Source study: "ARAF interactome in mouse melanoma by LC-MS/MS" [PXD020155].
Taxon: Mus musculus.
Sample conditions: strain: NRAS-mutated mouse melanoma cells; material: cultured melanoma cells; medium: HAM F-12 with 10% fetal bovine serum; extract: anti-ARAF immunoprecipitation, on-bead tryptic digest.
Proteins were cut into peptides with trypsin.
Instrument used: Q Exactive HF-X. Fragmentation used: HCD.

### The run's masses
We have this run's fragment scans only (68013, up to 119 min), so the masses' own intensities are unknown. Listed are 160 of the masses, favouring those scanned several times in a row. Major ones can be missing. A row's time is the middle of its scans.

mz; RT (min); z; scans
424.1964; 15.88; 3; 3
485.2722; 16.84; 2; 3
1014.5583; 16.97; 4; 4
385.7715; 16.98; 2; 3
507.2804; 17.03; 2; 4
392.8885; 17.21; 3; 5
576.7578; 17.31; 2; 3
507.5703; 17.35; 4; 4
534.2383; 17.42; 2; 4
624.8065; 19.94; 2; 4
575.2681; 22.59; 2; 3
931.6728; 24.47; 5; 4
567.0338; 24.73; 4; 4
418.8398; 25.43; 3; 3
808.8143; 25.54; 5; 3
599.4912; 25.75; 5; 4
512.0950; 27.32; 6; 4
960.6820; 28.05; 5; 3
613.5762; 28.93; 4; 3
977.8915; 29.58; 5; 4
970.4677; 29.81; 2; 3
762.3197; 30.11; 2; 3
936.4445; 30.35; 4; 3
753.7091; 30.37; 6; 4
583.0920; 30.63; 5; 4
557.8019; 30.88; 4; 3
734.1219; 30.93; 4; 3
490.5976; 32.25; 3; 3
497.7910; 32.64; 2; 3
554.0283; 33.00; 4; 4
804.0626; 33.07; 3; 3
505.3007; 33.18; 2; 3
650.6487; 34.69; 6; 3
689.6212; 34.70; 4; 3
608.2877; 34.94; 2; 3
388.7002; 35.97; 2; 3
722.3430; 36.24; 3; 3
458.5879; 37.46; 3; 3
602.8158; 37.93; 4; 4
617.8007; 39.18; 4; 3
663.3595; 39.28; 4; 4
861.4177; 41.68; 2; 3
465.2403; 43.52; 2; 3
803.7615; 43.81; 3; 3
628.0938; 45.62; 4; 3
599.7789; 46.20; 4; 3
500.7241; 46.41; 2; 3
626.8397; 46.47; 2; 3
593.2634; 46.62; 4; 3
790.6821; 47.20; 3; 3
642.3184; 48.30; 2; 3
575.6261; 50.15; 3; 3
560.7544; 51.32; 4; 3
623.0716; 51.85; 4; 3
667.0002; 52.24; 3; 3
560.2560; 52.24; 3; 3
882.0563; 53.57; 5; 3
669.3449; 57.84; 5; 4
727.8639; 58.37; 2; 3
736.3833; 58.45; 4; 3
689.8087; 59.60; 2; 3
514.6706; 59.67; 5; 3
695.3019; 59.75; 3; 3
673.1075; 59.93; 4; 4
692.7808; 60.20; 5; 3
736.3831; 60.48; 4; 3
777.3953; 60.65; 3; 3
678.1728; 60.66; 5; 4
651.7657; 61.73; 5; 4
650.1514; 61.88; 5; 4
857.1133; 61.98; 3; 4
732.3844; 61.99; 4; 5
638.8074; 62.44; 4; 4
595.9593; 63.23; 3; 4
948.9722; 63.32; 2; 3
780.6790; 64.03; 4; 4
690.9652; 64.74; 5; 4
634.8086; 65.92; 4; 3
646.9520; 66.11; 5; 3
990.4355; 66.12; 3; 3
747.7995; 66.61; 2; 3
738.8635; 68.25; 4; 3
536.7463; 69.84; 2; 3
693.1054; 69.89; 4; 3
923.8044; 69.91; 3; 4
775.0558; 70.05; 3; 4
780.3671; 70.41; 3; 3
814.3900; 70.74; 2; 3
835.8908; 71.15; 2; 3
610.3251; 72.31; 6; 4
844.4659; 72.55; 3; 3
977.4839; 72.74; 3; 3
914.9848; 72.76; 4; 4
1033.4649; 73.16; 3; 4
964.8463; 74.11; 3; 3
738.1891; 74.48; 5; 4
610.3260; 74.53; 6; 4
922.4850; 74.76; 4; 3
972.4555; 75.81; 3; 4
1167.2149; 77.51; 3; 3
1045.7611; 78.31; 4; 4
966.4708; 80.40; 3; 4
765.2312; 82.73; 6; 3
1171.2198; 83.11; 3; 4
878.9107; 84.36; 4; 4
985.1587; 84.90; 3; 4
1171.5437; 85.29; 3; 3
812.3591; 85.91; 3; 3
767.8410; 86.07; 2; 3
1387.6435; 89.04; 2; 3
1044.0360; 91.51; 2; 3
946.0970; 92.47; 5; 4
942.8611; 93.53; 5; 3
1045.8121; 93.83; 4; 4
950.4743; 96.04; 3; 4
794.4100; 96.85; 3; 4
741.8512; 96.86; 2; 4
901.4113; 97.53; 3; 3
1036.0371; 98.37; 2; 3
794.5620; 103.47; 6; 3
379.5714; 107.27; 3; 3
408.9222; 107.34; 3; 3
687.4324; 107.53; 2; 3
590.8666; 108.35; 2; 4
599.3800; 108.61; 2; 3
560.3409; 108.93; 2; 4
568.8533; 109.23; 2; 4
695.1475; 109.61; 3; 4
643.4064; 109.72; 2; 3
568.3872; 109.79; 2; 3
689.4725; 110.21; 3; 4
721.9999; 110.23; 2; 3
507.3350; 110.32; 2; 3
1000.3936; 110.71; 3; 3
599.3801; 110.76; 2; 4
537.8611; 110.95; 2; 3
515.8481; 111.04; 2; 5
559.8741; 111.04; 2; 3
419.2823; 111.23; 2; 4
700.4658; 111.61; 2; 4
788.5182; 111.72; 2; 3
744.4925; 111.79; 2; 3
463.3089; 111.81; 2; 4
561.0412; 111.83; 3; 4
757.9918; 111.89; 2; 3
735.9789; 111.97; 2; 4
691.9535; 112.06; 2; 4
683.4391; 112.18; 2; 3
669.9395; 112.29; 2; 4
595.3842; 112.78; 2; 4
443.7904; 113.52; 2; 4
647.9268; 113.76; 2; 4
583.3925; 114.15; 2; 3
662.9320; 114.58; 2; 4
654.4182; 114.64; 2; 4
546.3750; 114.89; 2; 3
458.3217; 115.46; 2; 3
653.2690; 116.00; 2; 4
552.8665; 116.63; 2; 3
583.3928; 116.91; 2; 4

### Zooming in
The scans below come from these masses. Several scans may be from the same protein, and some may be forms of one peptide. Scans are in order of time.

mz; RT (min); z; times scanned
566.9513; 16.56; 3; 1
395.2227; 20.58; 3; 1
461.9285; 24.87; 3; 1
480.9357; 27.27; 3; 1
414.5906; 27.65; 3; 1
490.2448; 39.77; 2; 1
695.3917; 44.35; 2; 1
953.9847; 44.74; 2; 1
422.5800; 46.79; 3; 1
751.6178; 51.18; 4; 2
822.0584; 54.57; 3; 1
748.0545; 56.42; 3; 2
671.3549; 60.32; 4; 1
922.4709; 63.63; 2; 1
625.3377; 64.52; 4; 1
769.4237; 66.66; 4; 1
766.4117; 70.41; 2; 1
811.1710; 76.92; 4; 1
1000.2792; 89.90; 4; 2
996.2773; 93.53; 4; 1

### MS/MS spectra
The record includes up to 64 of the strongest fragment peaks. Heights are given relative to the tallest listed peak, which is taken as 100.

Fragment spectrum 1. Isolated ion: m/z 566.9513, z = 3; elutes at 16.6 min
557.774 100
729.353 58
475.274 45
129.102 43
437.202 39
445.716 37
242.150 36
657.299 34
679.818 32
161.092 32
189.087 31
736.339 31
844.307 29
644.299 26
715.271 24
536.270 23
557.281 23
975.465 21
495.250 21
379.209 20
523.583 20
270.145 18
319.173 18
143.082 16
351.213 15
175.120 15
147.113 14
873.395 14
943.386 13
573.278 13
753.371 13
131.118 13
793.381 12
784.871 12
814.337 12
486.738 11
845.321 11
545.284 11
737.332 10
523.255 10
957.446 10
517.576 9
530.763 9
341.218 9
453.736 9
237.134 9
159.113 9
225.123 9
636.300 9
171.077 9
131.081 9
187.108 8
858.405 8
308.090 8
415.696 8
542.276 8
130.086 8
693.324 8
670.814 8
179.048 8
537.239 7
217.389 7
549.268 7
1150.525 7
Marked peaks:
mz,ion
147.113,y1 +K
453.736,y8²⁺
1150.525,y10 +ED
644.299,y11²⁺ +H
679.818,y12²⁺ +A
729.353,y13²⁺ +V
242.150,b2 +IQ
341.218,b3 +V
793.381,b7
129.102,y1-H2O
130.086,y1-NH3
670.814,y12-H2O²⁺
784.871,y14-NH3²⁺
225.123,b2-NH3
Candidate: IQVAHEDSGREDKSK
Confidence: probable
Not ruled out: none
Protein: Cullin-7 (Cul7, Q8VE73)

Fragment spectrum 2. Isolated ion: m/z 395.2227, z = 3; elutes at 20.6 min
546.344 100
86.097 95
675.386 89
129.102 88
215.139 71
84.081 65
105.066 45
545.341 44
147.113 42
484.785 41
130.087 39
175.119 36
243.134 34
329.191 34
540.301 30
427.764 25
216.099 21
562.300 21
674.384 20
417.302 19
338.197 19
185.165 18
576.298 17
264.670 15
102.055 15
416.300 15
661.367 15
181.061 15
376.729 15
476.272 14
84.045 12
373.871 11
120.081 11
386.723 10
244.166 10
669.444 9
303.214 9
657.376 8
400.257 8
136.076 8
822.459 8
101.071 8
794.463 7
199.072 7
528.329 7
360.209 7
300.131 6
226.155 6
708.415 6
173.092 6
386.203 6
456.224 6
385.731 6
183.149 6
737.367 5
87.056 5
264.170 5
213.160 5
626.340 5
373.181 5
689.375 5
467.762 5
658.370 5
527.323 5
Marked peaks:
mz,ion
147.113,y1 +K
400.257,y4 +GPV
669.444,y6 +LR
427.764,y8²⁺ +GQ
484.785,y9²⁺ +N
216.099,b2 +SQ
129.102,y1-H2O
130.087,y1-NH3
476.272,y9-NH3²⁺
540.301,y10-NH3²⁺
199.072,b2-NH3
300.131,internal QNG
84.045,imm(Q-NH3)
84.081,imm(K-NH3)
86.097,imm(L/I)
87.056,imm(N)
101.071,imm(Q)
Candidate: SQNGQLRGPVK
Confidence: confident
Not ruled out: none
Protein: Probable ATP-dependent RNA helicase DDX6 (Ddx6, P54823)

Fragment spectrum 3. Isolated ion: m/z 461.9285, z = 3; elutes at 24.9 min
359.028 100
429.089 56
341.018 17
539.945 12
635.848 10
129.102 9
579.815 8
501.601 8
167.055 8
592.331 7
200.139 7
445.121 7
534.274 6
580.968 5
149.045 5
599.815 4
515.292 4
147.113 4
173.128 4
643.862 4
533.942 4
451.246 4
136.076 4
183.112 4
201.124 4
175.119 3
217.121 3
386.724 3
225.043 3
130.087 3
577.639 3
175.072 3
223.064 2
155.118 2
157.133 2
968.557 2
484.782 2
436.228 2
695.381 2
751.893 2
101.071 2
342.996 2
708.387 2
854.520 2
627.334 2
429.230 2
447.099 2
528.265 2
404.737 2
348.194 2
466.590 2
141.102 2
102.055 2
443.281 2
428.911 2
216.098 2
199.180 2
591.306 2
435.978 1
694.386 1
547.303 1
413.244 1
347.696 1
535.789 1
Marked peaks:
mz,ion
147.113,y1 +K
854.520,y8
968.557,y9 +N
484.782,y9²⁺
592.331,y11²⁺ +SQ
635.848,y12²⁺ +S
201.124,b2 +LS
129.102,y1-H2O
130.087,y1-NH3
627.334,y12-NH3²⁺
183.112,b2-H2O
173.128,a2
101.071,imm(Q)
Candidate: LSSQNGQLRGPVK
Confidence: likely
Not ruled out: none
Protein: Probable ATP-dependent RNA helicase DDX6 (Ddx6, P54823), if the peptide is right

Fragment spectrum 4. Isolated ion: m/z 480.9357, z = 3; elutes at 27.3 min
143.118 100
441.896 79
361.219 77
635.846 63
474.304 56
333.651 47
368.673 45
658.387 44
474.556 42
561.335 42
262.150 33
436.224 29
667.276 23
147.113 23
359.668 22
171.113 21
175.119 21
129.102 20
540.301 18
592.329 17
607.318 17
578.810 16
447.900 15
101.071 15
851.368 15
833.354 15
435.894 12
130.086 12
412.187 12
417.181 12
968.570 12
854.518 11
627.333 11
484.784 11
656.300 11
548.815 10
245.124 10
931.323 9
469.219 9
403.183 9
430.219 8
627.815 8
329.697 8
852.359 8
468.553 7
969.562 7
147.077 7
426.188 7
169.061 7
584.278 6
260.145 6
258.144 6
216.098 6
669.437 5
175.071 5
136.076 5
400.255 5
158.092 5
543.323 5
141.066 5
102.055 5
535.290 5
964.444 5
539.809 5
Compared with scan 2, this peptide measures about 257.14 Da heavier. Shared peaks include scan 2's y1, y4, y6 and y9²⁺.
Marked peaks:
mz,ion
147.113,y1 +K
400.255,y4 +GPV
669.437,y6 +LR
854.518,y8 +GQ
968.570,y9 +N
484.784,y9²⁺
548.815,y10²⁺ +Q
592.329,y11²⁺ +S
635.846,y12²⁺ +S
171.113,b2 +GL
258.144,b3 +S
129.102,y1-H2O
130.086,y1-NH3
540.301,y10-NH3²⁺
627.333,y12-NH3²⁺
143.118,a2
101.071,imm(Q)
Candidate: GLSSQNGQLRGPVK
Confidence: confident
Not ruled out: none
Protein: Probable ATP-dependent RNA helicase DDX6 (Ddx6, P54823)

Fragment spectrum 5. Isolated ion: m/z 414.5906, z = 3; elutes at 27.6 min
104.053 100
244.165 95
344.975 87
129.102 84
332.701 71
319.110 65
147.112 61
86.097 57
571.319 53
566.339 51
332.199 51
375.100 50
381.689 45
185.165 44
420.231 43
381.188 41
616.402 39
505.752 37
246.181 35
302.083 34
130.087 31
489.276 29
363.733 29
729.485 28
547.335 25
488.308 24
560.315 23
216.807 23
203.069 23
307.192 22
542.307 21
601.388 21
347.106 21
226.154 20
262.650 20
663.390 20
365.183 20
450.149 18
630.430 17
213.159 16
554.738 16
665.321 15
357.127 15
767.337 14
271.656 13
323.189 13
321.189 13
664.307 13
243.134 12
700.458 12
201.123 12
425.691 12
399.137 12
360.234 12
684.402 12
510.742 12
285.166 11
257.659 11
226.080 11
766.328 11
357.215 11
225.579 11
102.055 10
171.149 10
Marked peaks:
mz,ion
147.112,y1 +K
246.181,y2 +V
488.308,y4 +LE
601.388,y5 +L
700.458,y6 +V
285.166,b3 +RAG
542.307,b5 +KE
271.656,b5²⁺
321.189,b6²⁺ +V
129.102,y1-H2O
130.087,y1-NH3
357.215,y3-H2O
262.650,b5-H2O²⁺
86.097,imm(L/I)
102.055,imm(E)
Candidate: RAGKEVLLEVK
Confidence: confident
Not ruled out: none
Protein: Beta-2-syntrophin (Sntb2, Q61235) (or a close relative)

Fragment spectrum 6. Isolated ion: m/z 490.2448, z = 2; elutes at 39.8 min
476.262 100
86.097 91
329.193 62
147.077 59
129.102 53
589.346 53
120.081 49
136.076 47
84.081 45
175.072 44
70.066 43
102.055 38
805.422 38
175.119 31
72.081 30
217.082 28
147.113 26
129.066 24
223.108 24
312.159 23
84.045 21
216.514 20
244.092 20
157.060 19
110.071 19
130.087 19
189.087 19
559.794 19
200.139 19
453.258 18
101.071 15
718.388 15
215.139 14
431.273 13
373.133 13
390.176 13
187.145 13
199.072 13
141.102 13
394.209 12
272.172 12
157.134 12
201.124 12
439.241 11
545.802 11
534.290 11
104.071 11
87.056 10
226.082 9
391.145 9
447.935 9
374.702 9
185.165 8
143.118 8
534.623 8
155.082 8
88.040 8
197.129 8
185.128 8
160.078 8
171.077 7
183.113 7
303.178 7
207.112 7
Marked peaks:
mz,ion
175.119,y1 +R
272.172,y2 +P
329.193,y3 +G
476.262,y4 +F
589.346,y5 +L
718.388,y6 +E
805.422,y7 +S
175.072,b2 +SS
391.145,b4 +SE
394.209,y7-H2O²⁺
157.060,b2-H2O
244.092,b3-H2O
373.133,b4-H2O
147.077,a2
155.082,internal GP
189.087,internal SE-CO
199.072,internal SE-H2O
217.082,internal SE
70.066,imm(P)
84.045,imm(E-H2O)
86.097,imm(L/I)
102.055,imm(E)
120.081,imm(F)
Candidate: SSSELFGPR
Confidence: confident
Not ruled out: none
Protein: Cullin-7 (Cul7, Q8VE73)

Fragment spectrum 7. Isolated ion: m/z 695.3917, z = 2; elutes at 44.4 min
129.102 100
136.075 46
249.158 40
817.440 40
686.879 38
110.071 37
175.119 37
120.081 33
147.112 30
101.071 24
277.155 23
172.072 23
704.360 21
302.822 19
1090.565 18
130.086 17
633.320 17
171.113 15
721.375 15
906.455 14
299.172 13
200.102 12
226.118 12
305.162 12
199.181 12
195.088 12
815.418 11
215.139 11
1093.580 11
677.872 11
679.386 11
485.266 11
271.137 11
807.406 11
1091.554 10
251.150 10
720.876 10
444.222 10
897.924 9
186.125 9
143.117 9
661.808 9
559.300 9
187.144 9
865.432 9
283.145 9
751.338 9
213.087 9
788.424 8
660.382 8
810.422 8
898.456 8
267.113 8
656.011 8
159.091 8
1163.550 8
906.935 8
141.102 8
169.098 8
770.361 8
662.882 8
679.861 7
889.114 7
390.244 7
Marked peaks: -
Candidate: no reliable match

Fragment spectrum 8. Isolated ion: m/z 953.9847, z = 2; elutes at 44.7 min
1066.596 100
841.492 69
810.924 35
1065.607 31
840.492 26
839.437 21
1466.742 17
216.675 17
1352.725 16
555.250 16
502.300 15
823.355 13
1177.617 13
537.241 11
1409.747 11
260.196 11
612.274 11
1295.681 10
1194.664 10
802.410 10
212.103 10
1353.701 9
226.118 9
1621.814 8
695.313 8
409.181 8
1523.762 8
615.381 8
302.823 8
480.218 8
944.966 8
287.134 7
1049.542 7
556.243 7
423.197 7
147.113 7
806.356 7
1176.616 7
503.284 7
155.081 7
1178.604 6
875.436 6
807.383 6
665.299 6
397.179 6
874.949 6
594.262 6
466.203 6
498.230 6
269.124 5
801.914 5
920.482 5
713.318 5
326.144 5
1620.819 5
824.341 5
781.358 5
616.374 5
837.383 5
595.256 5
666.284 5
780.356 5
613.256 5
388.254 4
Marked peaks:
mz,ion
147.113,y1 +K
260.196,y2 +L
388.254,y3 +Q
502.300,y4 +N
615.381,y5 +L
840.492,y7 +PQ
1066.596,y9 +PQ(+0.98)
1194.664,y10 +Q
1295.681,y11 +T
1352.725,y12 +G
1409.747,y13 +G
1466.742,y14 +G
1523.762,y15 +G
1620.819,y16 +P
810.924,y16²⁺
839.437,y17²⁺ +G
874.949,y18²⁺ +A
287.134,b4
498.230,b7 +PGG
555.250,b8 +G
612.274,b9 +G
713.318,b10 +T
1049.542,y9-NH3
1177.617,y10-NH3
801.914,y16-H2O²⁺
802.410,y16-NH3²⁺
212.103,b3-H2O
269.124,b4-H2O
423.197,b6-H2O
480.218,b7-H2O
537.241,b8-H2O
594.262,b9-H2O
695.313,b10-H2O
823.355,b11-H2O
824.341,b11-NH3
944.966,parent-H2O²⁺
155.081,internal GP
226.118,internal QP
326.144,internal PGGGG
1621.814,y16 isotope
Candidate: ASAGPGGGGTQPQ(+0.98)PQLNQLK
Confidence: probable
Not ruled out: none
Protein: Probable ATP-dependent RNA helicase DDX6 (Ddx6, P54823)

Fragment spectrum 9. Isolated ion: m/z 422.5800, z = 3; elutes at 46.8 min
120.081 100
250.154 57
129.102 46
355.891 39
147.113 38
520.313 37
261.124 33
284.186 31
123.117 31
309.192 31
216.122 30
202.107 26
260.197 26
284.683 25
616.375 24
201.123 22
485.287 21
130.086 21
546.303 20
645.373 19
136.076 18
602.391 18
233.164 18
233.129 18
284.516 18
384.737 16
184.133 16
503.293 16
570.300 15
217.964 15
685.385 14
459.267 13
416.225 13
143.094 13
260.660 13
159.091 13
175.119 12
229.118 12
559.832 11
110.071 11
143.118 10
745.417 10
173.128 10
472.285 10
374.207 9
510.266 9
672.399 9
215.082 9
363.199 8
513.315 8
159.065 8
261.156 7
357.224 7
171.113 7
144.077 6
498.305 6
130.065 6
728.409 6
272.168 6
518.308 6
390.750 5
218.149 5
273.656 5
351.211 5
Marked peaks:
mz,ion
147.113,y1 +K
260.197,y2 +I
520.313,y4 +PY
260.660,y4²⁺
503.293,y8²⁺
559.832,y9²⁺ +I
261.156,b2 +FI
546.303,b4 +RE
273.656,b4²⁺
645.373,b5 +V
129.102,y1-H2O
130.086,y1-NH3
728.409,b6-H2O
233.164,a2
518.308,a4
374.207,internal PYI
498.305,internal IREV
120.081,imm(F)
136.076,imm(Y)
Candidate: FIREVTPYIK
Confidence: confident
Not ruled out: none
Protein: Beta-2-syntrophin (Sntb2, Q61235)

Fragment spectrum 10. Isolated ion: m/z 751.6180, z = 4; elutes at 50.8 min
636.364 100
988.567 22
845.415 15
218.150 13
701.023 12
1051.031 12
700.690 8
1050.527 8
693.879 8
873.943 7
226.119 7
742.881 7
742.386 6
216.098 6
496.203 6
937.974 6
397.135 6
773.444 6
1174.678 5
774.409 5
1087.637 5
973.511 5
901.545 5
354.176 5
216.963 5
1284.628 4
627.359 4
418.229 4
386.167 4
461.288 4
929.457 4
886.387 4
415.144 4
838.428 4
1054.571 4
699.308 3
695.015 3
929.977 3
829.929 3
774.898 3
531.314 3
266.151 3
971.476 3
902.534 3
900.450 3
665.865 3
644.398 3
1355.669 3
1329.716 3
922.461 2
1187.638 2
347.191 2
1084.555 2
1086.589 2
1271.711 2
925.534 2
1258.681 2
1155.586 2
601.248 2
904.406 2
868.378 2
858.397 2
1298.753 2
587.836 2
Marked peaks:
mz,ion
461.288,y3 +WKK
845.415,y7
973.511,y8 +K
1086.589,y9 +I
1187.638,y10 +T
1258.681,y11 +A
1329.716,y12 +A
838.428,y15²⁺ +QSM
873.943,y16²⁺ +A
937.974,y17²⁺ +Q
1050.527,y19²⁺ +PQ
700.690,y19³⁺
216.098,b2 +NT
904.406,b9
929.457,y17-NH3²⁺
386.167,b4-H2O
886.387,b9-H2O
354.176,internal PQQ
699.308,internal PGDDWK
701.023,y19³⁺ isotope
1051.031,y19²⁺ isotope
Candidate: NTSTINN(+0.98)GTPQQAQSMAATIKPGDDWKK
Confidence: likely
Not ruled out: NTSTIN(+0.98)NGTPQQAQSMAATIKPGDDWKK (unlikely)
Protein: Probable ATP-dependent RNA helicase DDX6 (Ddx6, P54823)

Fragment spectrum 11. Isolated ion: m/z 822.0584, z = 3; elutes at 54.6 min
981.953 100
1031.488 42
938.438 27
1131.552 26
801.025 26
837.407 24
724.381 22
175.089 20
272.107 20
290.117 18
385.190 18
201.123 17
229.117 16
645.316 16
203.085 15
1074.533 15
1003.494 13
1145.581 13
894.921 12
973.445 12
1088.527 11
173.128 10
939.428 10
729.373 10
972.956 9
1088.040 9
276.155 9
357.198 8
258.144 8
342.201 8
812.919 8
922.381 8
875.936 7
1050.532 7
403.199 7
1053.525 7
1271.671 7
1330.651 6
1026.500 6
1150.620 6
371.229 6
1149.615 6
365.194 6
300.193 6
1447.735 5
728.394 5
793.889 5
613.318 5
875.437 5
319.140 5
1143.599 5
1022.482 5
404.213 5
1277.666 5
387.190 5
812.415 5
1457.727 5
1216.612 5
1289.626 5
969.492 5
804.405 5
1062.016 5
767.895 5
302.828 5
Marked peaks:
mz,ion
276.155,y2 +EK
404.213,y3 +Q
1271.671,y10
1457.727,y12 +GE
729.373,y12²⁺
793.889,y13²⁺ +E
837.407,y14²⁺ +S
894.921,y15²⁺ +D
938.438,y16²⁺ +S
981.953,y17²⁺ +S
1031.488,y18²⁺ +V
1088.040,y19²⁺ +L
1131.552,y20²⁺ +S
203.085,b2 +AM
290.117,b3 +S
403.199,b4 +L
258.144,y2-H2O
387.190,y3-NH3
972.956,y17-H2O²⁺
973.445,y17-NH3²⁺
272.107,b3-H2O
385.190,b4-H2O
175.089,a2
173.128,internal SL-CO
201.123,internal SL
300.193,internal SLV
Candidate: AMSLVSSDSEGEQNELRNLQEK
Confidence: confident
Not ruled out: none
Protein: Inositol 1,4,5-trisphosphate-gated calcium channel ITPR1 (Itpr1, P11881)

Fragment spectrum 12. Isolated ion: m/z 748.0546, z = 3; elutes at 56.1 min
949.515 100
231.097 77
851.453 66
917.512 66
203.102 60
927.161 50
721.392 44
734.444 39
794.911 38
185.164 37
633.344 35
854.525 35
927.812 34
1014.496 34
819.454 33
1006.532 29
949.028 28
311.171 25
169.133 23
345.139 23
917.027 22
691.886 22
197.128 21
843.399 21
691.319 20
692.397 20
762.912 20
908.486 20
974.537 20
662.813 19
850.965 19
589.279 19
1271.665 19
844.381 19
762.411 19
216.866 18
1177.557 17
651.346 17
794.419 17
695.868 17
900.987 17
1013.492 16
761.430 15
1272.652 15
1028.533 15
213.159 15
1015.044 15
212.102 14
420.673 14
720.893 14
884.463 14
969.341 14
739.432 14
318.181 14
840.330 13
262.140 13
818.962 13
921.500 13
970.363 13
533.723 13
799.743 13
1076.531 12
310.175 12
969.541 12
Marked peaks:
mz,ion
854.525,y8
969.541,y9 +N(+0.98)
1271.665,y12 +SSQ
721.392,y14²⁺ +GL
794.911,y15²⁺ +M(+15.99)
851.453,y16²⁺ +I
900.987,y17²⁺ +V
949.515,y18²⁺ +P
633.344,y18³⁺
1006.532,y19²⁺ +N
231.097,b2 +TE
345.139,b3 +N
762.912,y15-CH4SO²⁺
819.454,y16-CH4SO²⁺
917.512,y18-CH4SO²⁺
974.537,y19-CH4SO²⁺
203.102,a2
311.171,internal NPV
Candidate: TENPVIM(+15.99)GLSSQN(+0.98)GQLRGPVK
Confidence: probable
Not ruled out: none
Protein: Probable ATP-dependent RNA helicase DDX6 (Ddx6, P54823)

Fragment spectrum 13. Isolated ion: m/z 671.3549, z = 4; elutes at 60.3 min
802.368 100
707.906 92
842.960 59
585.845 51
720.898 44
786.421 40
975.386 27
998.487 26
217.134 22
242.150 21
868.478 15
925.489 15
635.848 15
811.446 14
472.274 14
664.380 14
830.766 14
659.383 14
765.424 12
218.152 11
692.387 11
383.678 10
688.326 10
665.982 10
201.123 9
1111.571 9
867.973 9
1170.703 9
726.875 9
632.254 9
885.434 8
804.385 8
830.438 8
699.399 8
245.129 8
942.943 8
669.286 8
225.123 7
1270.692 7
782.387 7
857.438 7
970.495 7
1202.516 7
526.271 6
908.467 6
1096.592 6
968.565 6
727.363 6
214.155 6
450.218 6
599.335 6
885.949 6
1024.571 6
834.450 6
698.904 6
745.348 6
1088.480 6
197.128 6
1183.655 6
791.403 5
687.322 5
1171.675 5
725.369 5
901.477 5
Marked peaks:
mz,ion
968.565,y9
1183.655,y11 +SQ
1270.692,y12 +S
635.848,y12²⁺
692.387,y13²⁺ +L
720.898,y14²⁺ +G
786.421,y15²⁺ +M
842.960,y16²⁺ +I
688.326,b6
802.368,b7 +N
450.218,b8²⁺ +P
998.487,b9 +V
1111.571,b10 +I
834.450,y16-NH3²⁺
970.495,a9
Candidate: (+42.01)-STARTENPVIMGLSSQNGQLRGPVK
Confidence: probable
Not ruled out: none
Protein: Probable ATP-dependent RNA helicase DDX6 (Ddx6, P54823)
Probably co-isolated: KDASDDLDDLNFFNQKK (3+, m/z 671.66): b6 632.254, y5 664.380, y6 811.446, y7 925.489, b9 975.386, b10 1088.480, b11 1202.516

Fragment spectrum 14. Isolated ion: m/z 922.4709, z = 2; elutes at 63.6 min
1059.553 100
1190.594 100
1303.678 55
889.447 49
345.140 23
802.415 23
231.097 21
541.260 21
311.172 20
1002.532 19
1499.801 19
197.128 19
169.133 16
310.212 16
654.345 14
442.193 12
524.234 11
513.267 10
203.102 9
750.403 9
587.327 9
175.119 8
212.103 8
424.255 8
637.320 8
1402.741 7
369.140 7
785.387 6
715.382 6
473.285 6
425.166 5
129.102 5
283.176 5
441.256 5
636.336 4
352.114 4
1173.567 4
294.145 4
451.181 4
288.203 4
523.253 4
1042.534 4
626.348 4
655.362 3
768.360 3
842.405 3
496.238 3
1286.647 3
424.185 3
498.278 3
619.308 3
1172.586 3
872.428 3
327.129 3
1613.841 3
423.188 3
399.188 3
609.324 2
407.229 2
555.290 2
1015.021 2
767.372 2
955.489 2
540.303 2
Compared with scan 12, this peptide measures about 398.21 Da lighter. The peaks in common include scan 12's b2 and b3. Moved by the same mass, divided by the ion's charge: scan 12's y18²⁺ to 750.403 (y14²⁺ here).
Marked peaks:
mz,ion
175.119,y1 +R
288.203,y2 +L
473.285,y4 +GQ
587.327,y5 +N
715.382,y6 +Q
802.415,y7 +S
889.447,y8 +S
1002.532,y9 +L
1059.553,y10 +G
1190.594,y11 +M
1303.678,y12 +I
1402.741,y13 +V
1499.801,y14 +P
750.403,y14²⁺
1613.841,y15 +N
231.097,b2 +TE
345.140,b3 +N
442.193,b4 +P
541.260,b5 +V
654.345,b6 +I
785.387,b7 +M
842.405,b8 +G
955.489,b9 +L
872.428,y8-NH3
1172.586,y11-H2O
1173.567,y11-NH3
1286.647,y12-NH3
327.129,b3-H2O
424.185,b4-H2O
425.166,b4-NH3
523.253,b5-H2O
524.234,b5-NH3
636.336,b6-H2O
637.320,b6-NH3
767.372,b7-H2O
768.360,b7-NH3
203.102,a2
513.267,a5
626.348,a6
169.133,internal PV-CO
197.128,internal PV
212.103,internal NP
310.212,internal PVI
311.172,internal NPV
424.255,internal NPVI
441.256,internal PVIM
Candidate: TENPVIMGLSSQNGQLR
Confidence: confident
Not ruled out: none
Protein: Probable ATP-dependent RNA helicase DDX6 (Ddx6, P54823)

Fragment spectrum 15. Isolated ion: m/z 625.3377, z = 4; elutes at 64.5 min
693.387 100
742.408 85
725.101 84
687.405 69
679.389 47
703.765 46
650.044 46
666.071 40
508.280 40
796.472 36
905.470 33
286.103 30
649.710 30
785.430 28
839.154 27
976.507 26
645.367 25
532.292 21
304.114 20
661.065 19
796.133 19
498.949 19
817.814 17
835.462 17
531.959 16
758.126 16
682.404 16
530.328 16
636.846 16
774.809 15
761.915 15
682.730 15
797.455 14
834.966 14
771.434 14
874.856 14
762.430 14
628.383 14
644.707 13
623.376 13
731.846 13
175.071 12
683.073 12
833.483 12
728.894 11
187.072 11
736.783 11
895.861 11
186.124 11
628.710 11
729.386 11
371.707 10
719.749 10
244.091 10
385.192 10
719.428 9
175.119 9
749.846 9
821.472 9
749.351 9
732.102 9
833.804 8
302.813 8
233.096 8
Marked peaks:
mz,ion
175.119,y1 +R
530.328,y4 +ELI
742.408,y6 +PD
371.707,y6²⁺
905.470,y7 +Y
976.507,y8 +A
636.846,b11²⁺
693.387,b12²⁺ +L
761.915,b13²⁺ +H
508.280,b13³⁺
531.959,b14³⁺ +A
532.292,b14³⁺ isotope
Candidate: YREFRVPLGPGLHAYPDELIR
Confidence: probable
Not ruled out: none
Protein: Cullin-7 (Cul7, Q8VE73)

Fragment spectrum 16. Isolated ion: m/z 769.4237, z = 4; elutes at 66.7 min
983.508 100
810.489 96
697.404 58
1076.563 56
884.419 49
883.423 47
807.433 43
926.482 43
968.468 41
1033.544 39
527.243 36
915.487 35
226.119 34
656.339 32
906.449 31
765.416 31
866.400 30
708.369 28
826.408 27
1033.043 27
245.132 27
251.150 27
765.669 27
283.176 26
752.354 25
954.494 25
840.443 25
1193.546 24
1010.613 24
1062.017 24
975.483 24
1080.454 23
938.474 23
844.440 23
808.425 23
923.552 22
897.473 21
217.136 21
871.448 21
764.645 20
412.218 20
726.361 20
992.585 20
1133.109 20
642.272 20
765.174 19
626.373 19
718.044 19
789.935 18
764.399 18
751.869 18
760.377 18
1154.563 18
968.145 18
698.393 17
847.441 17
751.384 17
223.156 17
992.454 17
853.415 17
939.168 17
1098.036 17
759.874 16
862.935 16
Marked peaks:
mz,ion
789.935,y14²⁺
847.441,y15²⁺ +D
926.482,y17²⁺ +GT
983.508,y18²⁺ +N
1033.043,y19²⁺ +V
1076.563,y20²⁺ +S
718.044,y20³⁺
1133.109,y21²⁺ +L
626.373,b6
697.404,b7 +A
810.489,b8 +I
923.552,b9 +L
1010.613,b10 +S
915.487,b26³⁺
939.168,b27³⁺ +A
992.585,b10-H2O
765.174,parent-NH3⁴⁺
1033.544,y19²⁺ isotope
Candidate: ALRLGDAILSVNGTDLRQATHDQAVQALK
Confidence: probable
Not ruled out: none
Protein: Beta-2-syntrophin (Sntb2, Q61235)

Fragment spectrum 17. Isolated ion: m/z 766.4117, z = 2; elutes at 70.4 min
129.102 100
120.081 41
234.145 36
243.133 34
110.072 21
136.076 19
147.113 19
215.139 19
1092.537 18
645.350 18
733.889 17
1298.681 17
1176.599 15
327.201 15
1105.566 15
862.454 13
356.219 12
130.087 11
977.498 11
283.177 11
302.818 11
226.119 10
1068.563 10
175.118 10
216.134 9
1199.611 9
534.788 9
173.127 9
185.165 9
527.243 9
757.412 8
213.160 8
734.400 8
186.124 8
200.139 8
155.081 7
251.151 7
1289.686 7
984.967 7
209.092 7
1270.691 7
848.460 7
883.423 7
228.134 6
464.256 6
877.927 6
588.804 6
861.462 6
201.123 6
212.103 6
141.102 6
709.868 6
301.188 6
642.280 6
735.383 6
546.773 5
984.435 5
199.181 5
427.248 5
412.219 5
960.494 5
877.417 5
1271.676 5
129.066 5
Marked peaks:
mz,ion
147.113,y1 +K
234.145,y2 +S
464.256,y4 +MV
735.383,y6 +RD
848.460,y7 +L
977.498,y8 +E
1105.566,y9 +Q
1176.599,y10 +A
588.804,y10²⁺
1289.686,y11 +L
645.350,y11²⁺
709.868,y12²⁺ +E
243.133,b2 +LE
356.219,b3 +L
427.248,b4 +A
1068.563,b9
534.788,b9²⁺
1199.611,b10 +M
1298.681,b11 +V
129.102,y1-H2O
130.087,y1-NH3
216.134,y2-H2O
960.494,y8-NH3
1271.676,y11-H2O
215.139,a2
757.412,parent-H2O²⁺
Candidate: LELAQELRDMVSK
Confidence: confident
Not ruled out: none
Protein: Cullin-7 (Cul7, Q8VE73)

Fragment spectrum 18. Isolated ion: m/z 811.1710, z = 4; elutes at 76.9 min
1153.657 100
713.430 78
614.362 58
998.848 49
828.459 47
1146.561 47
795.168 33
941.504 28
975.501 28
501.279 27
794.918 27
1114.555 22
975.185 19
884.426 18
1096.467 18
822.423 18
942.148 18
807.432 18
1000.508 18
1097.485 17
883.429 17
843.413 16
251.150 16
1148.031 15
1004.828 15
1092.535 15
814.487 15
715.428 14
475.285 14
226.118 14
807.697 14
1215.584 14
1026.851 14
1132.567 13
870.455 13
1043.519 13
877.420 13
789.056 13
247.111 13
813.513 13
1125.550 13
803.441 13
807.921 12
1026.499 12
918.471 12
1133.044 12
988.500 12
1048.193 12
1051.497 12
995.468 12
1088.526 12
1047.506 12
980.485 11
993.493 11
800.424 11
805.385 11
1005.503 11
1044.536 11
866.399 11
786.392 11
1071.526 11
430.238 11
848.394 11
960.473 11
Marked peaks:
mz,ion
430.238,y4
501.279,y5 +A
614.362,y6 +I
713.430,y7 +V
475.285,y9²⁺ +HV
941.504,y26³⁺
975.185,y27³⁺ +T
998.848,y28³⁺ +A
247.111,b2 +VM(+15.99)
1146.561,b21²⁺
843.413,b23³⁺ +HV
1215.584,b12-H2O
866.399,b16-NH3²⁺
980.485,b18-NH3²⁺
794.918,parent-CH4SO⁴⁺
795.168,parent-CH4SO⁴⁺ isotope
Candidate: VM(+15.99)ATTGGTNLRDDIMRLDDTVHVVIATPGR at M+1
Confidence: likely
Not ruled out: VMATTGGTNLRDDIM(+15.99)RLDDTVHVVIATPGR at M+1 (unlikely)
Protein: Probable ATP-dependent RNA helicase DDX6 (Ddx6, P54823)

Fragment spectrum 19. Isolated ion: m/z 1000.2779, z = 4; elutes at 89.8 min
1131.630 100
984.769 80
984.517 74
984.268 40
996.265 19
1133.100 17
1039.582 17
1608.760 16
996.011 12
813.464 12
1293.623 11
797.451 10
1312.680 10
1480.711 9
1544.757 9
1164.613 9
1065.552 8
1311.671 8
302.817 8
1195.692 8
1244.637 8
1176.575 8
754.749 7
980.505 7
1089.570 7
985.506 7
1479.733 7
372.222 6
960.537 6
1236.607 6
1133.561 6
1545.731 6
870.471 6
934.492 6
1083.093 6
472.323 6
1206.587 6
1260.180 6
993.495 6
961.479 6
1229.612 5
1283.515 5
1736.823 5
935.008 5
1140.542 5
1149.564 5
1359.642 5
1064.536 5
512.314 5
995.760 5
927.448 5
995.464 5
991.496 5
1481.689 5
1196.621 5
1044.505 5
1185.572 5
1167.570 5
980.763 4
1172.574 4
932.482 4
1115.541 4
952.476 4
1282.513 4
Marked peaks:
mz,ion
472.323,y4
870.471,y16²⁺
1039.582,y19²⁺ +PIQ
1083.093,y20²⁺ +S
1131.630,y21²⁺ +P
754.749,y21³⁺
1195.692,y22²⁺ +K
797.451,y22³⁺
1260.180,y23²⁺ +E
512.314,b4
813.464,b7 +MGI
960.537,b8 +F
1089.570,b9 +E
1236.607,b10 +M(+15.99)
1293.623,b11 +G
1479.733,b12 +W
1608.760,b13 +E
1736.823,b14 +K
1544.757,b13-CH4SO
952.476,b16-NH3²⁺
1185.572,b20-H2O²⁺
995.760,parent-H2O⁴⁺
996.011,parent-NH3⁴⁺
996.265,parent-NH3⁴⁺ isotope
Candidate: RELLMGIFEM(+15.99)GWEKPSPIQEESIPIALSGRDILAR
Confidence: probable
Not ruled out: none
Protein: Probable ATP-dependent RNA helicase DDX6 (Ddx6, P54823)

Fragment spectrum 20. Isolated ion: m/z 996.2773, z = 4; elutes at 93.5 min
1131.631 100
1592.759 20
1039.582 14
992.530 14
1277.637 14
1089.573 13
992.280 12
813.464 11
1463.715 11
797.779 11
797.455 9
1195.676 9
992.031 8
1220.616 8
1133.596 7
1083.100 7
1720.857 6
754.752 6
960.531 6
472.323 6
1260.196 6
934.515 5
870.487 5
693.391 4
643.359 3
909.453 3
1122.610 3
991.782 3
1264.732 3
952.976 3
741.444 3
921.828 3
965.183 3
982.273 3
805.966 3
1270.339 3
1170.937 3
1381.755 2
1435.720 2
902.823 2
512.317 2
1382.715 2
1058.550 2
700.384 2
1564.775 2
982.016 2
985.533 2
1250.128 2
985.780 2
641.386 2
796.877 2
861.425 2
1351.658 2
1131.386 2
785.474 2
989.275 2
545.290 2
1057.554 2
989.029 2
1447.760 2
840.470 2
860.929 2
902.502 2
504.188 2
Compared with scan 19, the neutral mass is about 16.00 Da lighter. Recurring here: scan 19's y16²⁺, y19²⁺, y20²⁺, y21²⁺, y21³⁺, y22²⁺, y22³⁺ and y23²⁺. Moved by the same mass: scan 19's b10 to 1220.616, b11 to 1277.637, b12 to 1463.715, b13 to 1592.759, b14 to 1720.857.
Marked peaks:
mz,ion
472.323,y4
641.386,y12²⁺
741.444,y14²⁺ +SI
805.966,y15²⁺ +E
870.487,y16²⁺ +E
934.515,y17²⁺ +Q
1039.582,y19²⁺ +PI
693.391,y19³⁺
1083.100,y20²⁺ +S
1131.631,y21²⁺ +P
754.752,y21³⁺
1195.676,y22²⁺ +K
797.455,y22³⁺
1260.196,y23²⁺ +E
840.470,y23³⁺
902.502,y24³⁺ +W
1381.755,y25²⁺ +G
965.183,y26³⁺ +M
512.317,b4
643.359,b5 +M
700.384,b6 +G
813.464,b7 +I
960.531,b8 +F
1089.573,b9 +E
545.290,b9²⁺
1220.616,b10 +M
1277.637,b11 +G
1463.715,b12 +W
1592.759,b13 +E
796.877,b13²⁺
1720.857,b14 +K
860.929,b14²⁺
909.453,b15²⁺ +P
952.976,b16²⁺ +S
1170.937,b31³⁺
1264.732,y12-NH3
1122.610,y21-H2O²⁺
785.474,a7
1435.720,a12
1564.775,a13
991.782,parent-H2O⁴⁺
992.031,parent-NH3⁴⁺
504.188,internal EMGW
861.425,b14²⁺ isotope
992.280,parent-NH3⁴⁺ isotope
992.530,parent-NH3⁴⁺ 2nd isotope
Candidate: RELLMGIFEMGWEKPSPIQEESIPIALSGRDILAR
Confidence: confident
Not ruled out: none
Protein: Probable ATP-dependent RNA helicase DDX6 (Ddx6, P54823)

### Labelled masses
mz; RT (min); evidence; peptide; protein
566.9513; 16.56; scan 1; IQVAHEDSGREDKSK; Cul7
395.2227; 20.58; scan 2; SQNGQLRGPVK; Ddx6
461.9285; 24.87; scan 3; LSSQNGQLRGPVK (uncertain); Ddx6, if the peptide is right
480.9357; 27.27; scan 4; GLSSQNGQLRGPVK; Ddx6
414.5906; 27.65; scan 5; RAGKEVLLEVK; Sntb2 (or a close relative)
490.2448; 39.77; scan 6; SSSELFGPR; Cul7
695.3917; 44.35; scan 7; unlabelled; -
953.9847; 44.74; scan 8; ASAGPGGGGTQPQ(+0.98)PQLNQLK; Ddx6
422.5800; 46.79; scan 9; FIREVTPYIK; Sntb2
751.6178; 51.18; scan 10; NTSTINN(+0.98)GTPQQAQSMAATIKPGDDWKK (site uncertain); Ddx6
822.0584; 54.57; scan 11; AMSLVSSDSEGEQNELRNLQEK; Itpr1
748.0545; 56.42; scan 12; TENPVIM(+15.99)GLSSQN(+0.98)GQLRGPVK; Ddx6
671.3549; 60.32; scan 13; (+42.01)-STARTENPVIMGLSSQNGQLRGPVK; Ddx6
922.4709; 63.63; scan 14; TENPVIMGLSSQNGQLR; Ddx6
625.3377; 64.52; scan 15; YREFRVPLGPGLHAYPDELIR; Cul7
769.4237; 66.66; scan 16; ALRLGDAILSVNGTDLRQATHDQAVQALK; Sntb2
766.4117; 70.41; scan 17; LELAQELRDMVSK; Cul7
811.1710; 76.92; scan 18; VM(+15.99)ATTGGTNLRDDIMRLDDTVHVVIATPGR at M+1 (site uncertain); Ddx6
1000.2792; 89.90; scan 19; RELLMGIFEM(+15.99)GWEKPSPIQEESIPIALSGRDILAR; Ddx6
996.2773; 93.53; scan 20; RELLMGIFEMGWEKPSPIQEESIPIALSGRDILAR; Ddx6

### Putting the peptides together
- Scans 1, 6, 15 and 17: 4 peptides of Cullin-7 (Cul7, Q8VE73). These scans cover residues 7-27, 745-757, 1161-1169 and 1319-1333 of its 1689 residues.
- Scans 2, 4, 8, 10, 12, 13, 14, 18, 19 and 20: 9 peptides of Probable ATP-dependent RNA helicase DDX6 (Ddx6, P54823). These scans cover residues 2-74, 105-139 and 196-225 of its 483 residues. Scan 3 may belong here too.
- Scans 5, 9 and 16: 3 peptides of Beta-2-syntrophin (Sntb2, Q61235). These scans cover residues 136-185 of its 520 residues. 1 of the peptides could also come from a close relative.